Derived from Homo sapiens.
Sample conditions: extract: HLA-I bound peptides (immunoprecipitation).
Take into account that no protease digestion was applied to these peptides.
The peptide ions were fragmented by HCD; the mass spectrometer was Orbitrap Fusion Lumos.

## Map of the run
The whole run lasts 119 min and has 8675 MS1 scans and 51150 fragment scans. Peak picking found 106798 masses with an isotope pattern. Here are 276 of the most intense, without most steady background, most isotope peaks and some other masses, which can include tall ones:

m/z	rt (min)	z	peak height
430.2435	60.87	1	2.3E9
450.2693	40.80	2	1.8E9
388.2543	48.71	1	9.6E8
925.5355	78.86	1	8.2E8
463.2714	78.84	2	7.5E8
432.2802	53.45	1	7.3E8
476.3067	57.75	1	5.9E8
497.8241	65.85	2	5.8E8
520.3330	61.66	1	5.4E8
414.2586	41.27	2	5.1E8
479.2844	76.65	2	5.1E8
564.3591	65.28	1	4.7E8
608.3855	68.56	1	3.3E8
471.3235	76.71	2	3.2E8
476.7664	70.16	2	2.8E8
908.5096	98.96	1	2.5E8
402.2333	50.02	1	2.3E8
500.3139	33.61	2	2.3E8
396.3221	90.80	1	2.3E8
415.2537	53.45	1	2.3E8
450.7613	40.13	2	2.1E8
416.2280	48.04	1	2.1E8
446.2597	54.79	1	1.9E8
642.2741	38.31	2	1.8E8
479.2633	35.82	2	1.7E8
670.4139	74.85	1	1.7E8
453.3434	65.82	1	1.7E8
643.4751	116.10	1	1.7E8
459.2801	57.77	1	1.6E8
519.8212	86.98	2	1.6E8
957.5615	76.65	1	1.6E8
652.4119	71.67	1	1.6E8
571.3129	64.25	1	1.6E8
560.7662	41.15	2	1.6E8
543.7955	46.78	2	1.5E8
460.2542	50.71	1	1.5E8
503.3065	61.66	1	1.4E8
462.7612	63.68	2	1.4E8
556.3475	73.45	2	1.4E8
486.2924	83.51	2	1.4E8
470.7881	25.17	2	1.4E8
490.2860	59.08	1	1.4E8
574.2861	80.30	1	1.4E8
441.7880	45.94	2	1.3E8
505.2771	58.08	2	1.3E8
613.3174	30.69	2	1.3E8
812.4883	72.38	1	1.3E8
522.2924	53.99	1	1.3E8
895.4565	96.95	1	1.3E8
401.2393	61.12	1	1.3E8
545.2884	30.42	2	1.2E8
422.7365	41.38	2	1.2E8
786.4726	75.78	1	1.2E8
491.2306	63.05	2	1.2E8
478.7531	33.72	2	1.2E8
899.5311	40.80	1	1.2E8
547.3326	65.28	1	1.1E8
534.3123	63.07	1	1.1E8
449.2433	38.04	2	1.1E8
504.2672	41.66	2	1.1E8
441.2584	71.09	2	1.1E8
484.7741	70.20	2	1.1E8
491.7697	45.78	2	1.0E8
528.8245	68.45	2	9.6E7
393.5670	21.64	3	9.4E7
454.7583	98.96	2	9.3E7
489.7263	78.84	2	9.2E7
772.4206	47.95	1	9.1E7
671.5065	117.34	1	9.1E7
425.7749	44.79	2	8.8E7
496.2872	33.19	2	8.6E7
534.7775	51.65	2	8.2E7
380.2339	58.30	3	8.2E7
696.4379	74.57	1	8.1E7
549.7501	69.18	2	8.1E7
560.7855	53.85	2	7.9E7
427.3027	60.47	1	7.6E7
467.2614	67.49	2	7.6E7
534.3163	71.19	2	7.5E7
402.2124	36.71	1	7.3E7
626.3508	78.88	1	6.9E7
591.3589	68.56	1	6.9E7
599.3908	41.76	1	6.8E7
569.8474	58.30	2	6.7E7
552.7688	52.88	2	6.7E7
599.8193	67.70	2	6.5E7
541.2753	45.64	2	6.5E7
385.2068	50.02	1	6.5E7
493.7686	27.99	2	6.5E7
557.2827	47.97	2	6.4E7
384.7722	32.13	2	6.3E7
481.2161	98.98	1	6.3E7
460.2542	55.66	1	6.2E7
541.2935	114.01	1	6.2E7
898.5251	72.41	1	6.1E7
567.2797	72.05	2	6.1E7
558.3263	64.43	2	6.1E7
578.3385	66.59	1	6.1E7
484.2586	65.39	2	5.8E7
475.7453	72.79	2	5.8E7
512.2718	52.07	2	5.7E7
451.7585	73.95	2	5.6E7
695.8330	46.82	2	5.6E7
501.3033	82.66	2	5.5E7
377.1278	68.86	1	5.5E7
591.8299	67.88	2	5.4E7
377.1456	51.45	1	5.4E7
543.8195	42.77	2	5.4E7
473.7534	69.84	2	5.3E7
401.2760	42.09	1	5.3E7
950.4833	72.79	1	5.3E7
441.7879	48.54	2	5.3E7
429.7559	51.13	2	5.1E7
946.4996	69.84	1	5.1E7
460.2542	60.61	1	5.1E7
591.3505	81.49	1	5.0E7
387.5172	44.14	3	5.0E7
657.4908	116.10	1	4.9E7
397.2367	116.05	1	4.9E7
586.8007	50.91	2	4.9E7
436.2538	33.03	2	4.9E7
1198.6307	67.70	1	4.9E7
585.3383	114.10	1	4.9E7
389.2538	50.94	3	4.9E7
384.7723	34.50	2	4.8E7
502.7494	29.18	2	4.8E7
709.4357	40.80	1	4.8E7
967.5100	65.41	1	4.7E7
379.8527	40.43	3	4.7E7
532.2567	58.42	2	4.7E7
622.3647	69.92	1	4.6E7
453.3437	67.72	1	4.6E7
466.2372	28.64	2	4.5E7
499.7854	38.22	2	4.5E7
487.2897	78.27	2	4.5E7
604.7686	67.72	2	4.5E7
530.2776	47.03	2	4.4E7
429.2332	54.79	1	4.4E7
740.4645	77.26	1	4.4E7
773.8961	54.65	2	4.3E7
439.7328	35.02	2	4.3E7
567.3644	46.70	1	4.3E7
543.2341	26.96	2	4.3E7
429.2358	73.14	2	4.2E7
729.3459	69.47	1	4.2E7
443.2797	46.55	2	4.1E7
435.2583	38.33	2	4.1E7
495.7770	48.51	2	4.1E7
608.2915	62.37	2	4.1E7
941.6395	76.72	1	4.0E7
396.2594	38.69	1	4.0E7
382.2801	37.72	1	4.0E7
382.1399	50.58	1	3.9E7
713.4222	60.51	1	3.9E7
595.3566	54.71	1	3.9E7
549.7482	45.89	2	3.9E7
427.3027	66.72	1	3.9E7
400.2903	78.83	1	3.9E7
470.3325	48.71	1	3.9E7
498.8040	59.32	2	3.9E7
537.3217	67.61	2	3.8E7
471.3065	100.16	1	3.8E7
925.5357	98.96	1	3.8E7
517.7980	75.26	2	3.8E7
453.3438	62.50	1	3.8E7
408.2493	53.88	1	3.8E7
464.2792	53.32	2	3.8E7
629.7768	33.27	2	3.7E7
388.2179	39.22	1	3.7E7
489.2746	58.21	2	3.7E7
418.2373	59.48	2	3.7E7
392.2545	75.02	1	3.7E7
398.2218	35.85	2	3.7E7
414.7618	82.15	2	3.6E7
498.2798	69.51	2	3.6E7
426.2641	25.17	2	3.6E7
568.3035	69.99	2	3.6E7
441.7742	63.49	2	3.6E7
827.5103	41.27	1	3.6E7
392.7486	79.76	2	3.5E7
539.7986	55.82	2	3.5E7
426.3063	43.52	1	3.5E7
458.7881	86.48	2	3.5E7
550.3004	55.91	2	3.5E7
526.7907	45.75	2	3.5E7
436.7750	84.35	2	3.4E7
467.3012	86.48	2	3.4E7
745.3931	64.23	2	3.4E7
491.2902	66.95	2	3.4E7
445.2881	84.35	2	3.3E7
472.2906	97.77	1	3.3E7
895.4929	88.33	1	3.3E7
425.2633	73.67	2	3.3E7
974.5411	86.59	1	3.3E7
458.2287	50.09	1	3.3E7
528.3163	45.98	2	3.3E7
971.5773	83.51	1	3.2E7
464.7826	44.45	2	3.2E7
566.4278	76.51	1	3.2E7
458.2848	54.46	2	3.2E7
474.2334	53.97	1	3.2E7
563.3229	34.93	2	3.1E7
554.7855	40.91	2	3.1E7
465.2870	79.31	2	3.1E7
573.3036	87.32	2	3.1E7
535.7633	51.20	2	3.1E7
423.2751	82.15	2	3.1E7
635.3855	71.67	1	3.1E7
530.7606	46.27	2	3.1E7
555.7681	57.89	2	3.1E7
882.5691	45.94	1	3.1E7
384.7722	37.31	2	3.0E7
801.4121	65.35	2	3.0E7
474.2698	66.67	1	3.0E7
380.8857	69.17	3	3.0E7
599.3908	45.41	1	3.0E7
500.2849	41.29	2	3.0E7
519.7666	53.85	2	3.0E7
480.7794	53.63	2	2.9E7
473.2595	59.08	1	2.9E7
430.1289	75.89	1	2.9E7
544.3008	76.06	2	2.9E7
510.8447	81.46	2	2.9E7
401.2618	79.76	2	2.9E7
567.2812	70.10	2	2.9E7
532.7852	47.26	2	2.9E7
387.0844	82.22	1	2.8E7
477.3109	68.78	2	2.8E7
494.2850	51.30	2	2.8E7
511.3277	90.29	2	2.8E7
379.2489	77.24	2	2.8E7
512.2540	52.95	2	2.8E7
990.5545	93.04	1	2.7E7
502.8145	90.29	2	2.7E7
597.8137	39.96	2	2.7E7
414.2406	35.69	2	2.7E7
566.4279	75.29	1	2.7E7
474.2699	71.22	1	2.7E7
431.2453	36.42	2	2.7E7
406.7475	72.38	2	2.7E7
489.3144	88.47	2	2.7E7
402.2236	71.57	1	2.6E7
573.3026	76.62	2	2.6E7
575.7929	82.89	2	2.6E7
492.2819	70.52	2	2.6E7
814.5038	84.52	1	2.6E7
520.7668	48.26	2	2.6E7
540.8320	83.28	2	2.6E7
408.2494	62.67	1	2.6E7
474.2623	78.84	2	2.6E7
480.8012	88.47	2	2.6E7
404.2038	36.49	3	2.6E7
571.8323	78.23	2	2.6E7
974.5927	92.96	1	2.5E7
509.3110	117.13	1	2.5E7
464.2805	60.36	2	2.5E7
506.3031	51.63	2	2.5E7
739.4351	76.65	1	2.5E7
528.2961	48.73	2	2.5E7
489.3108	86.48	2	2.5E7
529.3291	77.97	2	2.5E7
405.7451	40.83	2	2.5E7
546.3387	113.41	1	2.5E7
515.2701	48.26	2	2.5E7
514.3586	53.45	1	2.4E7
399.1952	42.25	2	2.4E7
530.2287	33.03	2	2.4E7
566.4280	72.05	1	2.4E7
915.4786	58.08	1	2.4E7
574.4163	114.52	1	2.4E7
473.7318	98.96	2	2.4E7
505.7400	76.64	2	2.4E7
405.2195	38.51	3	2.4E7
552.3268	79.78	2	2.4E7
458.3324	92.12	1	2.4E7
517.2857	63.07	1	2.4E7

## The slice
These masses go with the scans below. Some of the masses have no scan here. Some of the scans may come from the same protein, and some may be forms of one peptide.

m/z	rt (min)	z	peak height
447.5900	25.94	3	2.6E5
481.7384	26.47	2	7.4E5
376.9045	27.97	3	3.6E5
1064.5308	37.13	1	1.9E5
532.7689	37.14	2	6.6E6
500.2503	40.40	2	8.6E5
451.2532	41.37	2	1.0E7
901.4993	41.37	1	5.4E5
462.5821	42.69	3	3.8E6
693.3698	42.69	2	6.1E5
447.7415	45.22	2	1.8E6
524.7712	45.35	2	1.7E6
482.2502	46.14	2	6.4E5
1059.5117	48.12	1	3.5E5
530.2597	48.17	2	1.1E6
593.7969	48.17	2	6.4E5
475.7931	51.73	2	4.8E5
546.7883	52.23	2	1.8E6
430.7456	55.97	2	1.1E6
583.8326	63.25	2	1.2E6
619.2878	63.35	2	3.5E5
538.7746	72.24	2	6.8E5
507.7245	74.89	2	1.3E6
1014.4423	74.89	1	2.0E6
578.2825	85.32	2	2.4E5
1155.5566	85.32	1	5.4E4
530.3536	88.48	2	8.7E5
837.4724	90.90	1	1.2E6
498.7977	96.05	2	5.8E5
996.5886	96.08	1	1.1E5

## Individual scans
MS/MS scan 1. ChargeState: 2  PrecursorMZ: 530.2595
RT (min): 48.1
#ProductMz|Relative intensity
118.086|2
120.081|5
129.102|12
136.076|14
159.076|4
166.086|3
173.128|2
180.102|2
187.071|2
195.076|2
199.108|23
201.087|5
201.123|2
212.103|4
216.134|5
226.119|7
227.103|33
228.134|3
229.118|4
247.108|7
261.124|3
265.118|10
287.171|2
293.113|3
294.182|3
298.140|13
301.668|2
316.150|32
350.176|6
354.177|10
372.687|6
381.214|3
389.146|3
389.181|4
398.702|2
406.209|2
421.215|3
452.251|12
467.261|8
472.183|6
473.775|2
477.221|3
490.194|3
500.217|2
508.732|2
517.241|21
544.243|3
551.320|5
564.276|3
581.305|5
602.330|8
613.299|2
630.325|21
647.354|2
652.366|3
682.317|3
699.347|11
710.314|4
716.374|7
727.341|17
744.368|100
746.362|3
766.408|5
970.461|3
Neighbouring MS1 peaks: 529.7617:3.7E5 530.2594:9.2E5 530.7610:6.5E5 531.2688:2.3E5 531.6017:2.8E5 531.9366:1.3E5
Hits:
1. YPQQLNPEA	98%
Peak assignments: 316.150 [y3], 261.124 [b2], 389.181 [b3], 517.241 [b4], 630.325 [b5], 744.368 [b6], 970.461 [b8], 201.087 [y2-H2O], 298.140 [y3-H2O], 500.217 [b4-NH3], 613.299 [b5-NH3], 727.341 [b6-NH3], 602.330 [a5], 716.374 [a6], 199.108 [internal-PE-CO], 212.103 [internal-NP], 226.119 [internal-PQ], 227.103 [internal-PE], 228.134 [internal-LN], 354.177 [internal-PQQ], 467.261 [internal-PQQL], 581.305 [internal-PQQLN], 136.076 [imm(Y)]

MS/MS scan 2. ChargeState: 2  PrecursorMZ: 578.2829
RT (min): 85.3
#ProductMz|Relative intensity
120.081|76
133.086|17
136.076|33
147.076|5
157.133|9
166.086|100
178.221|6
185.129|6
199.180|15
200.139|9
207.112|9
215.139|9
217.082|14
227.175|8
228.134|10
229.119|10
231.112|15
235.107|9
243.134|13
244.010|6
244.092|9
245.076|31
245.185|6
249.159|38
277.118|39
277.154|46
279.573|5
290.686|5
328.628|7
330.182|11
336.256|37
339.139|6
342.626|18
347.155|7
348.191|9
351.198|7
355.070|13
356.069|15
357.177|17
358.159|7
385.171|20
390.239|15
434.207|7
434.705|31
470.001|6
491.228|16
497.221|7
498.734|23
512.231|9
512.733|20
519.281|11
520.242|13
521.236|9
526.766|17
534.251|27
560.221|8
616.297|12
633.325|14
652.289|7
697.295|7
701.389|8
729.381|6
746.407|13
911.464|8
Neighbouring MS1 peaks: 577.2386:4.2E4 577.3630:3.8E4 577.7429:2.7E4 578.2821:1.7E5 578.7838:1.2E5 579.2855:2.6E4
Hits:
1. LYLENIDEF	99%
Peak assignments: 166.086 [y1], 277.154 [b2], 390.239 [b3], 519.281 [b4], 633.325 [b5], 746.407 [b6], 277.118 [y2-H2O], 616.297 [b5-NH3], 729.381 [b6-NH3], 249.159 [a2], 357.177 [internal-LEN], 358.159 [internal-IDE], 520.242 [internal-YLEN], 120.081 [imm(F)], 136.076 [imm(Y)]

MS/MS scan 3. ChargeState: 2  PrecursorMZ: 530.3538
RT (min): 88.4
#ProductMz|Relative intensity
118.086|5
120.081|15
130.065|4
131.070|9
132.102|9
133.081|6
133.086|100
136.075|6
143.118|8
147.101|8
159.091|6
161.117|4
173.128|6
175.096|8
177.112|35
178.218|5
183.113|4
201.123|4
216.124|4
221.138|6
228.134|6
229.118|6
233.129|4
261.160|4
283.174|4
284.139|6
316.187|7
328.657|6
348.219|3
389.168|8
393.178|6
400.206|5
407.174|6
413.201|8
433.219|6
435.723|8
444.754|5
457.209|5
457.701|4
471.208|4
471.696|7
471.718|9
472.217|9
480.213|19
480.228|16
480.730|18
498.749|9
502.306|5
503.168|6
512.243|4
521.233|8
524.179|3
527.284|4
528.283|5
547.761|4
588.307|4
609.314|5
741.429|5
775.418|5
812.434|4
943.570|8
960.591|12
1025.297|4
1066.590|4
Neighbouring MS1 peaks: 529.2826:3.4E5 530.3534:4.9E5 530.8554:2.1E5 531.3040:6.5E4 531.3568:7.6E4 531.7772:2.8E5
Hits: no confident match

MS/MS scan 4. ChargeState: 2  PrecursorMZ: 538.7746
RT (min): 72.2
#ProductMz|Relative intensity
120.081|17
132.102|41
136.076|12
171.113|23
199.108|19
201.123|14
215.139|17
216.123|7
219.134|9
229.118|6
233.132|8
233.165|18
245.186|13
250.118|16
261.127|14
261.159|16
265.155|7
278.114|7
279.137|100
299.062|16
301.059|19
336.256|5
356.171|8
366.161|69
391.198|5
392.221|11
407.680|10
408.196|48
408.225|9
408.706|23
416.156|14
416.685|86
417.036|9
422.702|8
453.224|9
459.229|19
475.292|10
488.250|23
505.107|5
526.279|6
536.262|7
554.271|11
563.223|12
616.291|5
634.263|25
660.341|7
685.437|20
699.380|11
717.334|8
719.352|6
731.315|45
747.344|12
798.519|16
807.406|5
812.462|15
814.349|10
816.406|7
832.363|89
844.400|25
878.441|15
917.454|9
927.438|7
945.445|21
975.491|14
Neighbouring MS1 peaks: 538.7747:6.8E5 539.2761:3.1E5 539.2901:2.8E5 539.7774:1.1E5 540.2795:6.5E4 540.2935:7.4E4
Hits:
1. TPAFHYDIL	99%
Peak assignments: 132.102 [y1], 245.186 [y2], 660.341 [y5], 807.406 [y6], 878.441 [y7], 975.491 [y8], 488.250 [y8^2], 199.108 [b2], 554.271 [b5], 717.334 [b6], 832.363 [b7], 416.685 [b7^2], 945.445 [b8], 536.262 [b5-H2O], 814.349 [b7-H2O], 407.680 [b7-H2O^2], 927.438 [b8-H2O], 171.113 [a2], 526.279 [a5], 917.454 [a8], 356.171 [internal-AFH], 416.156 [internal-HYD], 453.224 [internal-PAFH], 563.223 [internal-FHYD], 616.291 [internal-PAFHY], 731.315 [internal-PAFHYD], 120.081 [imm(F)], 136.076 [imm(Y)]

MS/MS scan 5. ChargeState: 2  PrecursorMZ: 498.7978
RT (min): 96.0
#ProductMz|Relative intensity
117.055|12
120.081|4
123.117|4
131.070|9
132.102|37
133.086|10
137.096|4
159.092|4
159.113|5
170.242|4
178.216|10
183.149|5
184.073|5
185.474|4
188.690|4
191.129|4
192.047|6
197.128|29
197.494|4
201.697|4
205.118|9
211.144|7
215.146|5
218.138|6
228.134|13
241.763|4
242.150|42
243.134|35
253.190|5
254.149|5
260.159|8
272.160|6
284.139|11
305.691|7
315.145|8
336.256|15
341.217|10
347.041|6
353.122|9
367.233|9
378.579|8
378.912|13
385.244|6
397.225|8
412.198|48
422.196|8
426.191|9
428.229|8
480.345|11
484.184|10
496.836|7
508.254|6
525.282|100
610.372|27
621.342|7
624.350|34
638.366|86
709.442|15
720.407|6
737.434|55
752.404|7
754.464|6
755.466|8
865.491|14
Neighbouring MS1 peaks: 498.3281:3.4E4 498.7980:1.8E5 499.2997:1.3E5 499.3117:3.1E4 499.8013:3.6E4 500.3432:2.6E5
Hits:
1. LPWQIVQI	98%
Peak assignments: 132.102 [y1], 260.159 [y2], 211.144 [b2], 397.225 [b3], 525.282 [b4], 638.366 [b5], 737.434 [b6], 865.491 [b7], 242.150 [y2-H2O], 243.134 [y2-NH3], 341.217 [y3-H2O], 508.254 [b4-NH3], 621.342 [b5-NH3], 720.407 [b6-NH3], 183.149 [a2], 610.372 [a5], 709.442 [a6], 228.134 [internal-VQ], 284.139 [internal-PW], 315.145 [internal-WQ], 412.198 [internal-PWQ], 428.229 [internal-WQI], 624.350 [internal-PWQIV], 752.404 [internal-PWQIVQ], 159.092 [imm(W)]

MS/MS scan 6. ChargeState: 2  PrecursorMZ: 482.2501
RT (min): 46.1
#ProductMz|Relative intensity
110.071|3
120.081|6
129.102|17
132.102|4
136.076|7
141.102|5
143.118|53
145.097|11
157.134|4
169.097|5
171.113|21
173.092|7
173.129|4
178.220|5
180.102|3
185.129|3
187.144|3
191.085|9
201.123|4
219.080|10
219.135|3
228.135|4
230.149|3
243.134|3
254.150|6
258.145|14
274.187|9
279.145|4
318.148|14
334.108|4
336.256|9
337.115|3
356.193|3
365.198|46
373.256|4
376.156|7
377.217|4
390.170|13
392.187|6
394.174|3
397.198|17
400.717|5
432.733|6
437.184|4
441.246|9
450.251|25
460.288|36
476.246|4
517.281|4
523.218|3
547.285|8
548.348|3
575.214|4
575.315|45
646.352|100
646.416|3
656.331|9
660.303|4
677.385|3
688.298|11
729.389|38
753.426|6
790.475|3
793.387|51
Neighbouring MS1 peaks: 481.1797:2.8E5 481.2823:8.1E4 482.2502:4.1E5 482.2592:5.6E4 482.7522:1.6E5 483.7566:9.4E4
Hits:
1. GLM(ox)ADSVRV	99%
Peak assignments: 274.187 [y2], 373.256 [y3], 460.288 [y4], 575.315 [y5], 646.352 [y6], 793.387 [y7], 397.198 [y7^2], 171.113 [b2], 318.148 [b3], 729.389 [y7-CH4SO], 365.198 [y7-CH4SO^2], 254.150 [b3-CH4SO], 143.118 [a2], 450.251 [p-CH4SO^2], 191.085 [internal-M(ox)A-CO], 219.080 [internal-M(ox)A], 334.108 [internal-M(ox)AD]

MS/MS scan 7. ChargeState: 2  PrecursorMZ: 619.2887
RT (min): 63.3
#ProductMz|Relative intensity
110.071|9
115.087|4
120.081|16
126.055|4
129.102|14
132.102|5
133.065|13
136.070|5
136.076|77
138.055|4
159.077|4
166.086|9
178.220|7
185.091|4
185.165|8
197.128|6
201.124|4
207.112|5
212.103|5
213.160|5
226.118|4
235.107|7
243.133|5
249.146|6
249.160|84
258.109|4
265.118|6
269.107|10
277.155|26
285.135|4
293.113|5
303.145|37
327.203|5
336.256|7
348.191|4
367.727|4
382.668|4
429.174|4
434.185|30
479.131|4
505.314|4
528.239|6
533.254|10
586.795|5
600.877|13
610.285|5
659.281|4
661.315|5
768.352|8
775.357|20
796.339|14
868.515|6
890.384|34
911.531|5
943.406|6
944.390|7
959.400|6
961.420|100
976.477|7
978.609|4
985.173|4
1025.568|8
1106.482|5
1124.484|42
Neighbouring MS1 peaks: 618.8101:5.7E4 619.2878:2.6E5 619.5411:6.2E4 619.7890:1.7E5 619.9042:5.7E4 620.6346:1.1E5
Hits:
1. IYADNQVMHF	99%
Peak assignments: 166.086 [y1], 303.145 [y2], 434.185 [y3], 533.254 [y4], 661.315 [y5], 775.357 [y6], 890.384 [y7], 961.420 [y8], 1124.484 [y9], 277.155 [b2], 348.191 [b3], 285.135 [y2-H2O], 943.406 [y8-H2O], 944.390 [y8-NH3], 1106.482 [y9-H2O], 528.239 [b9-NH3^2], 249.160 [a2], 610.285 [p-H2O^2], 207.112 [internal-YA-CO], 235.107 [internal-YA], 269.107 [internal-MH], 429.174 [internal-ADNQ], 110.071 [imm(H)], 120.081 [imm(F)], 136.076 [imm(Y)]

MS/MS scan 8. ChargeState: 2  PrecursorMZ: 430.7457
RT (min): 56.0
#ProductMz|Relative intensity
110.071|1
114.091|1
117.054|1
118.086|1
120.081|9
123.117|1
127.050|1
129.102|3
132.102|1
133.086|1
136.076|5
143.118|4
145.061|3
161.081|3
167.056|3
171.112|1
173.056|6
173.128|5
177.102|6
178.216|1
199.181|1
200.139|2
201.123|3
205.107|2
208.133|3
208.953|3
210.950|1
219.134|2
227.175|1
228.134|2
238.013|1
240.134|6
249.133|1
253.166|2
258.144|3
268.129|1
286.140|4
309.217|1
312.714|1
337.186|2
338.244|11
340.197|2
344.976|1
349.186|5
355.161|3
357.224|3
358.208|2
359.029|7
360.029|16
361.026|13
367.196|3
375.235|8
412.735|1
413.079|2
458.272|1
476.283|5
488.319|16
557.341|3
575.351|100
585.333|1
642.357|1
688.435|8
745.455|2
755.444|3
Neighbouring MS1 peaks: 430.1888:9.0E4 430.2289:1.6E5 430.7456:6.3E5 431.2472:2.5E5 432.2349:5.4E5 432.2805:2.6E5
Hits:
1. DGLSLRTV	99%
Peak assignments: 118.086 [y1], 219.134 [y2], 375.235 [y3], 488.319 [y4], 575.351 [y5], 688.435 [y6], 745.455 [y7], 173.056 [b2], 286.140 [b3], 642.357 [b6], 201.123 [y2-H2O], 357.224 [y3-H2O], 358.208 [y3-NH3], 557.341 [y5-H2O], 268.129 [b3-H2O], 355.161 [b4-H2O], 145.061 [a2], 258.144 [a3], 143.118 [internal-GL-CO], 171.112 [internal-GL], 458.272 [internal-SLRT]

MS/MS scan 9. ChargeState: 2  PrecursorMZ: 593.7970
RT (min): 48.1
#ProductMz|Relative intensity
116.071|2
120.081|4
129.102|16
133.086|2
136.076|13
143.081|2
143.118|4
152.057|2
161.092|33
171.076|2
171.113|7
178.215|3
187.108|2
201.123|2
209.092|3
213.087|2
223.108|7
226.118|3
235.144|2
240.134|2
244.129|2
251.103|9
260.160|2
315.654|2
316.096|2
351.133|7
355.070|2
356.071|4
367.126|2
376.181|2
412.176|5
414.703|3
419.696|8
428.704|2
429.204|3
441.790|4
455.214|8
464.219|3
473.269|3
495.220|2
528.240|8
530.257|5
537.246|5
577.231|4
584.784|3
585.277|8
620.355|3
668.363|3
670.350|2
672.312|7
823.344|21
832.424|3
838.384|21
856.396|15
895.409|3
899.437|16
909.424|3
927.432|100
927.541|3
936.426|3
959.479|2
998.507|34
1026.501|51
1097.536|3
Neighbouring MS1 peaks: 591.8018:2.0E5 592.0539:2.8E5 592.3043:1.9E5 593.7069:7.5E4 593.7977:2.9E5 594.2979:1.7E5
Hits:
1. (pyro)-QPYGRSPSAVAA	99%
Peak assignments: 161.092 [y2], 260.160 [y3], 209.092 [b2], 585.277 [b5], 672.312 [b6], 856.396 [b8], 428.704 [b8^2], 927.432 [b9], 464.219 [b9^2], 1026.501 [b10], 1097.536 [b11], 143.081 [y2-H2O], 376.181 [b7-H2O^2], 838.384 [b8-H2O], 419.696 [b8-H2O^2], 909.424 [b9-H2O], 455.214 [b9-H2O^2], 899.437 [a9], 998.507 [a10], 143.118 [internal-AV-CO], 171.113 [internal-AV], 136.076 [imm(Y)]

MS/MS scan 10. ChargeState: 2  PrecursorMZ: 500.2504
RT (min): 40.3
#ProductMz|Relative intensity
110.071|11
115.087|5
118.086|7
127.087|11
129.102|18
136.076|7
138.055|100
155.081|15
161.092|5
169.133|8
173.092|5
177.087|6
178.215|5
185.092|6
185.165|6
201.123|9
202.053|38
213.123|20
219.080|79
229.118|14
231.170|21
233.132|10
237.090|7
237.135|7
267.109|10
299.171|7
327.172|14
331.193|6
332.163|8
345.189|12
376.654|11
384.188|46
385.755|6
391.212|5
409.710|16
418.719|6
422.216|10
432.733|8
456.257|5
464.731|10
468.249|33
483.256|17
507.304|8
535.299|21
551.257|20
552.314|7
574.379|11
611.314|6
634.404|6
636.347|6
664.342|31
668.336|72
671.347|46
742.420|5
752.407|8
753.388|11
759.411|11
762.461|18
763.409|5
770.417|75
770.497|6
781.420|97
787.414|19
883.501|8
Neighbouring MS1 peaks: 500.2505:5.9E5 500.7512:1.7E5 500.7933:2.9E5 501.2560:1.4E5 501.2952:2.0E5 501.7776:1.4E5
Hits:
1. AM(ox)LGQVHEV	99%
Peak assignments: 118.086 [y1], 384.188 [y3], 483.256 [y4], 611.314 [y5], 668.336 [y6], 781.420 [y7], 391.212 [y7^2], 464.731 [y8^2], 219.080 [b2], 332.163 [b3], 229.118 [y2-H2O], 763.409 [y7-H2O], 432.733 [y8-CH4SO^2], 155.081 [b2-CH4SO], 552.314 [b6-CH4SO], 468.249 [p-CH4SO^2], 299.171 [internal-LGQ], 422.216 [internal-GQVH], 110.071 [imm(H)]

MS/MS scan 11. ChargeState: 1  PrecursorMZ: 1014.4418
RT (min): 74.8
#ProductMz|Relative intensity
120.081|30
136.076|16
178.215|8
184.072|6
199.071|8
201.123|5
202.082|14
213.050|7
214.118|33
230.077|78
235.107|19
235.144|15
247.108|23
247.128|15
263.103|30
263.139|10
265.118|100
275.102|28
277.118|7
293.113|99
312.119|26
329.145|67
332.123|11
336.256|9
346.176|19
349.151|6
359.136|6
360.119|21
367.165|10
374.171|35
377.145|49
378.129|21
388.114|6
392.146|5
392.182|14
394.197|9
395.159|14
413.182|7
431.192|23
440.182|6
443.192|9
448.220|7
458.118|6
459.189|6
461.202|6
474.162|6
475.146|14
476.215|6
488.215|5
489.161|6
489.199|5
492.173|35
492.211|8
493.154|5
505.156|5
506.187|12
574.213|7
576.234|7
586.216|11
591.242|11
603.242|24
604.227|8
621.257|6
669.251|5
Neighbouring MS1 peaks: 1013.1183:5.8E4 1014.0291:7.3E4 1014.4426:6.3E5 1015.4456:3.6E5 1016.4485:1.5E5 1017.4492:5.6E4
Hits:
1. EYVNDFDL	95%
Peak assignments: 247.128 [y2], 394.197 [y3], 293.113 [b2], 392.182 [b3], 621.257 [b5], 488.215 [b4-H2O], 489.199 [b4-NH3], 603.242 [b5-H2O], 604.227 [b5-NH3], 265.118 [a2], 329.145 [internal-VND], 377.145 [internal-NDF], 378.129 [internal-DFD], 476.215 [internal-VNDF], 492.173 [internal-NDFD], 492.211 [internal-YVND], 120.081 [imm(F)], 136.076 [imm(Y)]

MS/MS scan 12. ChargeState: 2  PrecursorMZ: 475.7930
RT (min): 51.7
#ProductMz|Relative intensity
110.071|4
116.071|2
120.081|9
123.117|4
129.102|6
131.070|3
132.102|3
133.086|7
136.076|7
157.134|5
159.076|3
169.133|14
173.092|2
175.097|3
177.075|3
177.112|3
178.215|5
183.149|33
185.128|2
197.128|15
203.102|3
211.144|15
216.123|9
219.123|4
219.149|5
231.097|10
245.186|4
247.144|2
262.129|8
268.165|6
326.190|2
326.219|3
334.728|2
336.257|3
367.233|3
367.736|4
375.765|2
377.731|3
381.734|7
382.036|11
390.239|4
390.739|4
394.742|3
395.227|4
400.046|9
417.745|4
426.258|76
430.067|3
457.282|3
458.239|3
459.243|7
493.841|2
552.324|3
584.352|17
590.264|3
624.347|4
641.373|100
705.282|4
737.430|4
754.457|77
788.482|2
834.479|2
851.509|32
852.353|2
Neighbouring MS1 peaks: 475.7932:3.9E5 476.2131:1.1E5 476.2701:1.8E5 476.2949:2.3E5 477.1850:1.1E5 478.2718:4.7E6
Hits:
1. VPLGPRLQA	99%
Peak assignments: 584.352 [y5], 641.373 [y6], 754.457 [y7], 377.731 [y7^2], 851.509 [y8], 426.258 [y8^2], 197.128 [b2], 367.233 [b4], 624.347 [y6-NH3], 737.430 [y7-NH3], 834.479 [y8-NH3], 417.745 [y8-NH3^2], 169.133 [a2], 183.149 [internal-PL-CO], 211.144 [internal-PL], 268.165 [internal-PLG]

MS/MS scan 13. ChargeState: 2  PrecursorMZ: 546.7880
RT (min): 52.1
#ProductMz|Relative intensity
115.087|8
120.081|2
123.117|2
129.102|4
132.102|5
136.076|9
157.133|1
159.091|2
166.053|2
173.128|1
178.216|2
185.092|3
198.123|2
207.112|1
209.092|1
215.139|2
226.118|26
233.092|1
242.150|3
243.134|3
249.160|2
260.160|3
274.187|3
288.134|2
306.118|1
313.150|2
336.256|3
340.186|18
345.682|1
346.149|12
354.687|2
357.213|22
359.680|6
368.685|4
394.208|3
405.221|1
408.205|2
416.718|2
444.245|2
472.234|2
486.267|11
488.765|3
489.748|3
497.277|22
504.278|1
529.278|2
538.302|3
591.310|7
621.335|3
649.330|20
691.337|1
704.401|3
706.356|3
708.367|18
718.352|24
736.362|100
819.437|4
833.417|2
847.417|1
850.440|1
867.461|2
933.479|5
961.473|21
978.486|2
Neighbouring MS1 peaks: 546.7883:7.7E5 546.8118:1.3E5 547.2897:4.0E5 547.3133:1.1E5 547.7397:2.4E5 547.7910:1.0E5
Hits:
1. RSEIYSPQL	75%
Peak assignments: 132.102 [y1], 260.160 [y2], 357.213 [y3], 444.245 [y4], 486.267 [b4], 649.330 [b5], 736.362 [b6], 368.685 [b6^2], 833.417 [b7], 961.473 [b8], 242.150 [y2-H2O], 243.134 [y2-NH3], 340.186 [y3-NH3], 718.352 [b6-H2O], 359.680 [b6-H2O^2], 408.205 [b7-H2O^2], 472.234 [b8-H2O^2], 621.335 [a5], 708.367 [a6], 933.479 [a8], 185.092 [internal-SP], 198.123 [internal-PQ-CO], 226.118 [internal-PQ], 313.150 [internal-SPQ], 136.076 [imm(Y)]

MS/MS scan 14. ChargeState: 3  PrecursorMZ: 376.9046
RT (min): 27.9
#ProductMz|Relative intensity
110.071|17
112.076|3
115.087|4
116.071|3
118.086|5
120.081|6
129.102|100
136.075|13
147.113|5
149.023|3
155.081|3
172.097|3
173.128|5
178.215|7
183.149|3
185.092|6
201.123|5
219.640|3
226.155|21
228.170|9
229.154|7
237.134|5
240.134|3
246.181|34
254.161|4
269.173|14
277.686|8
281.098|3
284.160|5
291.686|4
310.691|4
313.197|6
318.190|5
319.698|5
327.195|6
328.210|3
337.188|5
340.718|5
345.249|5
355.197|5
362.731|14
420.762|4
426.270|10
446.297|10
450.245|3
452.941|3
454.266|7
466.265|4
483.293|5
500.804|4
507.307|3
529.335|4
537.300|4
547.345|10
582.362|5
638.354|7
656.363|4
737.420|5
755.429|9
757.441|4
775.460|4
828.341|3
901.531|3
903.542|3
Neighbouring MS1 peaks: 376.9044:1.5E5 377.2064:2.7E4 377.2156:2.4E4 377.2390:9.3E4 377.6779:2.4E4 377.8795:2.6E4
Hits:
1. KPKEVTTVKV	99%
Peak assignments: 118.086 [y1], 246.181 [y2], 345.249 [y3], 173.128 [y3^2], 446.297 [y4], 547.345 [y5], 775.460 [y7], 903.542 [y8], 500.804 [y9^2], 226.155 [b2], 483.293 [b4], 582.362 [b5], 291.686 [b5^2], 228.170 [y2-H2O], 229.154 [y2-NH3], 529.335 [y5-H2O], 757.441 [y7-H2O], 466.265 [b4-NH3], 337.188 [internal-PKE-H2O], 355.197 [internal-PKE], 454.266 [internal-PKEV], 656.363 [internal-PKEVTT]

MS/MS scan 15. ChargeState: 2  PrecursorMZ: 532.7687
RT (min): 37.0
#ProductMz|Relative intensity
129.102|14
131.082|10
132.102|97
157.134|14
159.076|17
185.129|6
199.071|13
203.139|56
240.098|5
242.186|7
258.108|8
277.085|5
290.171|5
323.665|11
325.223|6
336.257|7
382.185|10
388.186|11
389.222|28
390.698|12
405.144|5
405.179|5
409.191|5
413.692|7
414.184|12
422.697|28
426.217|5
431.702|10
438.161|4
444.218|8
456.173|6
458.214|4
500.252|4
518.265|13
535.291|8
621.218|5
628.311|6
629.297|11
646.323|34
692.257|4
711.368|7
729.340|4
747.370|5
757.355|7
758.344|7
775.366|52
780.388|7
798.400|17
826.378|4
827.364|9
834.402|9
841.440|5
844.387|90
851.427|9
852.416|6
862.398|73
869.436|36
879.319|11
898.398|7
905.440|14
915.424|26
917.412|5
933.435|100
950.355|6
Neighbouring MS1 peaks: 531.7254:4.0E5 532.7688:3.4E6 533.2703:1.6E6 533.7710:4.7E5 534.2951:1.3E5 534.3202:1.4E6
Hits:
1. KLM(ox)EQESAL	99%
Peak assignments: 132.102 [y1], 203.139 [y2], 290.171 [y3], 242.186 [b2], 389.222 [b3], 518.265 [b4], 646.323 [b5], 323.665 [b5^2], 775.366 [b6], 388.186 [b6^2], 862.398 [b7], 431.702 [b7^2], 933.435 [b8], 185.129 [y2-H2O], 325.223 [b3-CH4SO], 500.252 [b4-H2O], 628.311 [b5-H2O], 629.297 [b5-NH3], 711.368 [b6-CH4SO], 757.355 [b6-H2O], 758.344 [b6-NH3], 798.400 [b7-CH4SO], 844.387 [b7-H2O], 422.697 [b7-H2O^2], 869.436 [b8-CH4SO], 915.424 [b8-H2O], 458.214 [b8-H2O^2], 747.370 [a6], 834.402 [a7], 905.440 [a8], 131.082 [internal-SA-CO], 159.076 [internal-SA], 240.098 [internal-EQ-H2O], 258.108 [internal-EQ], 277.085 [internal-M(ox)E], 405.144 [internal-M(ox)EQ]

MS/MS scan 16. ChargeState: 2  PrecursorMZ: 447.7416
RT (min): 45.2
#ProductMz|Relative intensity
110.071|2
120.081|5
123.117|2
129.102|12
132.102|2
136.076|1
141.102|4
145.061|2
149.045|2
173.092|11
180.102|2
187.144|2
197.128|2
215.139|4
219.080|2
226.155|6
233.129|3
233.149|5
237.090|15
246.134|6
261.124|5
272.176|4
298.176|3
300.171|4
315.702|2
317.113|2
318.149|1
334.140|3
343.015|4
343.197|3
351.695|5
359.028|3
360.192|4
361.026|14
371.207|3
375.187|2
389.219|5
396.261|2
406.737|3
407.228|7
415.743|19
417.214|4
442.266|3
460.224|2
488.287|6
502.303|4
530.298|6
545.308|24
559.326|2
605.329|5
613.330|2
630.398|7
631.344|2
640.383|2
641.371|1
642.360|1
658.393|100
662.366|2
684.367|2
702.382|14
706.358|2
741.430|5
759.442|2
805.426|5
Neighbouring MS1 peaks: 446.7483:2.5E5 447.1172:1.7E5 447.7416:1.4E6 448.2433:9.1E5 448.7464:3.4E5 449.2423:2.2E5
Hits:
1. KPYVGLM(ox)A	99%
Peak assignments: 237.090 [y2], 226.155 [b2], 389.219 [b3], 488.287 [b4], 545.308 [b5], 658.393 [b6], 805.426 [b7], 173.092 [y2-CH4SO], 219.080 [y2-H2O], 343.197 [y4-CH4SO], 442.266 [y5-CH4SO], 605.329 [y6-CH4SO], 702.382 [y7-CH4SO], 371.207 [b3-H2O], 640.383 [b6-H2O], 641.371 [b6-NH3], 741.430 [b7-CH4SO], 630.398 [a6], 415.743 [p-CH4SO^2], 233.129 [internal-PY-CO], 261.124 [internal-PY], 318.149 [internal-GLM(ox)], 360.192 [internal-PYV], 417.214 [internal-PYVG], 530.298 [internal-PYVGL], 136.076 [imm(Y)]

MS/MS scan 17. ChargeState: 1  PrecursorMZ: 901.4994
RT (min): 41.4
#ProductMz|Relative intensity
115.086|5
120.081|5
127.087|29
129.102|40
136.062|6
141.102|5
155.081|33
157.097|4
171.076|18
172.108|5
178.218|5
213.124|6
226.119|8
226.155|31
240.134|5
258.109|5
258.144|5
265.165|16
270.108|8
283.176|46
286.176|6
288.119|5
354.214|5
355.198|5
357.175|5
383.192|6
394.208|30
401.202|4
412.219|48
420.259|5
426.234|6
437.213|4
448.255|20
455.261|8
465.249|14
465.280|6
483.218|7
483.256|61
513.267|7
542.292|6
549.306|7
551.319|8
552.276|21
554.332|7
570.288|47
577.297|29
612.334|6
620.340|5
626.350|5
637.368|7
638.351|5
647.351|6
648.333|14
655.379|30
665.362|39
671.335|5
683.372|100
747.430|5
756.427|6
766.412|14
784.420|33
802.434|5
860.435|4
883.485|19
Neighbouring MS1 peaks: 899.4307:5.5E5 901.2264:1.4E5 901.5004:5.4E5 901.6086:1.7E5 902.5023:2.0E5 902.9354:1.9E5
Hits:
1. GPKEASITV	99%
Peak assignments: 747.430 [y7], 155.081 [b2], 283.176 [b3], 412.219 [b4], 483.256 [b5], 570.288 [b6], 683.372 [b7], 784.420 [b8], 394.208 [b4-H2O], 465.249 [b5-H2O], 552.276 [b6-H2O], 665.362 [b7-H2O], 766.412 [b8-H2O], 127.087 [a2], 455.261 [a5], 542.292 [a6], 655.379 [a7], 756.427 [a8], 883.485 [p-H2O], 226.155 [internal-PK], 240.134 [internal-KE-H2O], 258.144 [internal-KE], 270.108 [internal-EAS-H2O], 288.119 [internal-EAS], 355.198 [internal-PKE], 401.202 [internal-EASI], 426.234 [internal-PKEA], 513.267 [internal-PKEAS], 626.350 [internal-PKEASI]

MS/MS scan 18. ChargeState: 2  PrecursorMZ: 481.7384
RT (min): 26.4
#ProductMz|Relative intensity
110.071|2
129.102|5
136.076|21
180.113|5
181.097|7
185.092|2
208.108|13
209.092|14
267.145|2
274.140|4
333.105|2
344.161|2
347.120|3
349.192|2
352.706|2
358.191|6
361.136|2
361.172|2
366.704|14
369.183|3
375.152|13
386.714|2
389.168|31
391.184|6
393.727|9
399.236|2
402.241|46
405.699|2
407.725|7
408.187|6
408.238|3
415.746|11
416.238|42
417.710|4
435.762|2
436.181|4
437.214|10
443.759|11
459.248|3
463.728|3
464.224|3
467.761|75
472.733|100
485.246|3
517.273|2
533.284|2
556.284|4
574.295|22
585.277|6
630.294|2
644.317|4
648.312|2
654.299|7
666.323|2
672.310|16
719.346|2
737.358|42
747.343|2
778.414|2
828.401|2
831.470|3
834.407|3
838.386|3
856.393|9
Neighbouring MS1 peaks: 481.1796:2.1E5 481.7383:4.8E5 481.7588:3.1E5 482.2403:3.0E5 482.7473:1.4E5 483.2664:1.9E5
Hits:
1. QPYGRSPSA	99%
Peak assignments: 274.140 [y3], 361.172 [y4], 517.273 [y5], 574.295 [y6], 737.358 [y7], 369.183 [y7^2], 834.407 [y8], 417.710 [y8^2], 437.214 [b8^2], 556.284 [y6-H2O], 719.346 [y7-H2O], 208.108 [b2-H2O], 209.092 [b2-NH3], 585.277 [b5-NH3], 672.310 [b6-NH3], 856.393 [b8-NH3], 472.733 [p-H2O^2], 185.092 [internal-SP], 464.224 [internal-YGRS], 136.076 [imm(Y)]

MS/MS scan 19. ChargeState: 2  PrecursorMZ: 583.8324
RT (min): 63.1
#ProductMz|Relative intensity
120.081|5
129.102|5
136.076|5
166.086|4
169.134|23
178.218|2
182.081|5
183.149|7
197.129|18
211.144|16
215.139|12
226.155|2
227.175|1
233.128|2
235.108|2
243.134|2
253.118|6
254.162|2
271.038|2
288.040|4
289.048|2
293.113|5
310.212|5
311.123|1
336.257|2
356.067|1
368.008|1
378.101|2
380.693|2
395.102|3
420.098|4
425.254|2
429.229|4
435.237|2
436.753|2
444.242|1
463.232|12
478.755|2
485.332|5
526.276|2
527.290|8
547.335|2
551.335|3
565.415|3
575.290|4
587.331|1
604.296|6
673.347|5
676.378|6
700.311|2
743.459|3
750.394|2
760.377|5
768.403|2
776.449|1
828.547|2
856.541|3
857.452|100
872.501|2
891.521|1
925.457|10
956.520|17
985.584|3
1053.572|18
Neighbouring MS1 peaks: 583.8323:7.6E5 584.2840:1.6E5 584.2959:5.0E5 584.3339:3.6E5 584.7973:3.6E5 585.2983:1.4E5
Hits:
1. IPVPRPPVEY	99%
Peak assignments: 182.081 [y1], 311.123 [y2], 604.296 [y5], 857.452 [y7], 429.229 [y7^2], 956.520 [y8], 1053.572 [y9], 527.290 [y9^2], 211.144 [b2], 310.212 [b3], 856.541 [b8], 985.584 [b9], 293.113 [y2-H2O], 183.149 [a2], 828.547 [a8], 169.134 [internal-PV-CO], 197.129 [internal-PV], 254.162 [internal-PR], 547.335 [internal-PVPRP], 676.378 [internal-PRPPVE], 136.076 [imm(Y)]

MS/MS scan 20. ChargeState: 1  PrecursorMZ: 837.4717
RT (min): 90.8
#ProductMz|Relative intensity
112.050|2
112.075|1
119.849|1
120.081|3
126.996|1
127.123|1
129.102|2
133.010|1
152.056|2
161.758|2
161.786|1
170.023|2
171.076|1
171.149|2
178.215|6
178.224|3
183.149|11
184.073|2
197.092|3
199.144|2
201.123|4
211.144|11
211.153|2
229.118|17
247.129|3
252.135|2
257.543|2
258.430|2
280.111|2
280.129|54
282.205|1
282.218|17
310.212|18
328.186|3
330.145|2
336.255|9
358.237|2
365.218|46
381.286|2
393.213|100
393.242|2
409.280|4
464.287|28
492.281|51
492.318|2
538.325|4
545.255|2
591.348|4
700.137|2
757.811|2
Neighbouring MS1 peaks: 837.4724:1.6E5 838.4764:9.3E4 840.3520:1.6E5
Hits:
1. (pyro)-QAPLVVEV	95%
Peak assignments: 247.129 [y2], 280.129 [b3], 393.213 [b4], 492.281 [b5], 591.348 [b6], 229.118 [y2-H2O], 328.186 [y3-H2O], 252.135 [a3], 365.218 [a4], 464.287 [a5], 171.149 [internal-VV-CO], 183.149 [internal-PL-CO], 199.144 [internal-VV], 211.144 [internal-PL], 310.212 [internal-PLV], 409.280 [internal-PLVV], 538.325 [internal-PLVVE]

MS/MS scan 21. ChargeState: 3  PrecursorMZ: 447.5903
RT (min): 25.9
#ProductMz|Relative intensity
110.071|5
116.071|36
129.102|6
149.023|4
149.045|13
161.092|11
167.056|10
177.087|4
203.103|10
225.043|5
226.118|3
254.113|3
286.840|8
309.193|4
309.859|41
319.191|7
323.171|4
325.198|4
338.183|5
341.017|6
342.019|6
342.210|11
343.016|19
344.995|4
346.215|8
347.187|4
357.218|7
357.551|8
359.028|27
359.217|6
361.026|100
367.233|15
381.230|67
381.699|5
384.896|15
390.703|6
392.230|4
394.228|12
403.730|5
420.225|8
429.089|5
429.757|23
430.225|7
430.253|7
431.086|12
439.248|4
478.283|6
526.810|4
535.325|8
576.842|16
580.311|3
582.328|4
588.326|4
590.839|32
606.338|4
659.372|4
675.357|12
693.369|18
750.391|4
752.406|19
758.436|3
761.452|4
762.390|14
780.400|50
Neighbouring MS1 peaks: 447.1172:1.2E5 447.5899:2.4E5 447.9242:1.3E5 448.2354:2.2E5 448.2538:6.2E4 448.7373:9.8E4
Hits:
1. RPRITHPPPQAA	90%
Peak assignments: 161.092 [y2], 580.311 [y6], 761.452 [b6], 381.230 [b6^2], 429.757 [b7^2], 478.283 [b8^2], 526.810 [b9^2], 590.839 [b10^2], 582.328 [b10-NH3^2], 323.171 [internal-PPQ], 420.225 [internal-PPPQ], 110.071 [imm(H)]

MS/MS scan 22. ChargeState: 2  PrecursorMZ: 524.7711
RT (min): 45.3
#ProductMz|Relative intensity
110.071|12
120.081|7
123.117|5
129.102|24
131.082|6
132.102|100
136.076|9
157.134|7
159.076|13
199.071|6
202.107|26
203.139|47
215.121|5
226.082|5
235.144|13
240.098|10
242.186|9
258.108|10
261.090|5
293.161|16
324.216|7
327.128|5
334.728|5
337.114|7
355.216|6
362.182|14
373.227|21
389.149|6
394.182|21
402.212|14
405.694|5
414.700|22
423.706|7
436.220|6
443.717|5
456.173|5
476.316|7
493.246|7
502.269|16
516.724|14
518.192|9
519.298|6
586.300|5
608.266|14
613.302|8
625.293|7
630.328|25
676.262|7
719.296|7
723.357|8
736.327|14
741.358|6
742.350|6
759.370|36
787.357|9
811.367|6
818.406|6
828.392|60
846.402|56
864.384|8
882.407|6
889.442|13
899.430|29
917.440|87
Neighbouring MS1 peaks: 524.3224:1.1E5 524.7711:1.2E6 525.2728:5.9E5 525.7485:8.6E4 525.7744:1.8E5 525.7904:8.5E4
Relative to scan 15, this peptide measures about 16.00 Da lighter. Recurring here: scan 15's b2, y1 and y2. Moved by the same mass: that scan's b3 to 373.227, b4 to 502.269, b5 to 630.328, b6 to 759.370, b7 to 846.402.
Hits:
1. KLMEQESAL	99%
Peak assignments: 132.102 [y1], 203.139 [y2], 242.186 [b2], 373.227 [b3], 502.269 [b4], 630.328 [b5], 759.370 [b6], 846.402 [b7], 423.706 [b7^2], 917.440 [b8], 355.216 [b3-H2O], 613.302 [b5-NH3], 741.358 [b6-H2O], 742.350 [b6-NH3], 828.392 [b7-H2O], 414.700 [b7-H2O^2], 899.430 [b8-H2O], 818.406 [a7], 889.442 [a8], 131.082 [internal-SA-CO], 159.076 [internal-SA], 240.098 [internal-EQ-H2O], 258.108 [internal-EQ], 261.090 [internal-ME], 389.149 [internal-MEQ], 518.192 [internal-MEQE]

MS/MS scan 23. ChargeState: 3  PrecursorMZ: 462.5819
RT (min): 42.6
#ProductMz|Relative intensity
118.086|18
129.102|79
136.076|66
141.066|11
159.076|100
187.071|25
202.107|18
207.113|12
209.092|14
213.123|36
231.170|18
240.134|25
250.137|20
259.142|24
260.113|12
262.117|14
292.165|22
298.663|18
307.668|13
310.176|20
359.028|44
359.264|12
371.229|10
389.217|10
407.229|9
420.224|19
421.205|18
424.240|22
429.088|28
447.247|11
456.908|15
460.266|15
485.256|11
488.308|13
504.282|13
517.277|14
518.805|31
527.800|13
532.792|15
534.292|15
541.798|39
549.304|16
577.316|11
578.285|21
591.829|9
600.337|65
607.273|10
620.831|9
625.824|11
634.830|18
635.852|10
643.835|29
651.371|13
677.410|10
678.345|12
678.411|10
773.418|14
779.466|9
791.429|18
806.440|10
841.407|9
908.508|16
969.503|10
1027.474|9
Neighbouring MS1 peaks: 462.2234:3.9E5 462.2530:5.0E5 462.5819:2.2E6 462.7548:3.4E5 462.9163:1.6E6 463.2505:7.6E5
Hits:
1. DAYKEKYEKLV	99%
Peak assignments: 118.086 [y1], 231.170 [y2], 359.264 [y3], 488.308 [y4], 651.371 [y5], 779.466 [y6], 908.508 [y7], 518.805 [y8^2], 600.337 [y9^2], 635.852 [y10^2], 424.240 [y10^3], 187.071 [b2], 607.273 [b5], 1027.474 [b8], 578.285 [b9^2], 634.830 [b10^2], 591.829 [y9-NH3^2], 625.824 [b10-H2O^2], 159.076 [a2], 456.908 [p-NH3^3], 371.229 [internal-EKL], 421.205 [internal-YKE], 534.292 [internal-YEKL], 549.304 [internal-YKEK], 136.076 [imm(Y)]

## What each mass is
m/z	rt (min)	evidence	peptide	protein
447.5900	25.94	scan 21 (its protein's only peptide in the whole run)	RPRITHPPPQAA	INHBE (rests on one peptide)
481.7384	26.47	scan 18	QPYGRSPSA	ARID1A
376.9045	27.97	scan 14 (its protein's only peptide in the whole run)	KPKEVTTVKV	RMI1 (rests on one peptide)
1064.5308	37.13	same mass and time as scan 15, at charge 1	KLM(ox)EQESAL	CLEC4G
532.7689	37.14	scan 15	KLM(ox)EQESAL	CLEC4G
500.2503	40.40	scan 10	AM(ox)LGQVHEV	COL18A1
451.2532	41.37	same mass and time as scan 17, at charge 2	GPKEASITV	HSPG2
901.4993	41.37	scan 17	GPKEASITV	HSPG2
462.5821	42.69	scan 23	DAYKEKYEKLV	MAF
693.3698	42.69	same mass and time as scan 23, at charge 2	DAYKEKYEKLV	MAF
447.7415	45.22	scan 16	KPYVGLM(ox)A	CYP4A11 (or a close relative)
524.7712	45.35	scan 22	KLMEQESAL	CLEC4G
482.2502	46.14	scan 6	GLM(ox)ADSVRV	CYP4A11 (or a close relative)
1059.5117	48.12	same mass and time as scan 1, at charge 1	YPQQLNPEA	MAF
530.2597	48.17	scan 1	YPQQLNPEA	MAF
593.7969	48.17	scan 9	(pyro)-QPYGRSPSAVAA	ARID1A
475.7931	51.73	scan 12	VPLGPRLQA	CUL9
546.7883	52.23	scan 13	RSEIYSPQL (uncertain)	-
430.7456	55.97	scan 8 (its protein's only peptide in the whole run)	DGLSLRTV	RAD9A (rests on one peptide)
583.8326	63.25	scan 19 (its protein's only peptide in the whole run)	IPVPRPPVEY	FBN1 (rests on one peptide)
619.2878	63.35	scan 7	IYADNQVMHF	POLE
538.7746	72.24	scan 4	TPAFHYDIL	CYP4A11
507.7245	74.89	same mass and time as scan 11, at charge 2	EYVNDFDL	MAF (or a close relative)
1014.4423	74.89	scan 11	EYVNDFDL	MAF (or a close relative)
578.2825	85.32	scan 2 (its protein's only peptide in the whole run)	LYLENIDEF	POLD3 (rests on one peptide)
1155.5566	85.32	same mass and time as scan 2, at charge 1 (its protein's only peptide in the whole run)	LYLENIDEF	POLD3 (rests on one peptide)
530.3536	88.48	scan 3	unassigned	-
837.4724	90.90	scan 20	(pyro)-QAPLVVEV	HSPG2
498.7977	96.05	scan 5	LPWQIVQI	POLE
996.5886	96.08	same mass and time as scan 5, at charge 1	LPWQIVQI	POLE

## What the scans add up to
- Scans 1, 11 and 23: 3 peptides of Transcription factor Maf (MAF, O75444). These scans cover residues 20-27, 97-105 and 342-352 of its 373 residues. 1 of the peptides could also come from a close relative.
- Scans 4, 6 and 16: 3 peptides of Cytochrome P450 4A11 (CYP4A11, Q02928). These scans cover residues 147-168 of its 519 residues. 2 of the peptides could also come from a close relative.
- Scans 5 and 7: 2 peptides of DNA polymerase epsilon catalytic subunit A (POLE, Q07864). These scans cover residues 1329-1336 and 1812-1821 of its 2286 residues.
- Scans 9 and 18: 2 peptides of AT-rich interactive domain-containing protein 1A (ARID1A, O14497). These scans cover residues 152-163 of its 2285 residues.
- Scans 17 and 20: 2 peptides of Basement membrane-specific heparan sulfate proteoglycan core protein (HSPG2, P98160). These scans cover residues 1674-1681 and 2124-2132 of its 4391 residues.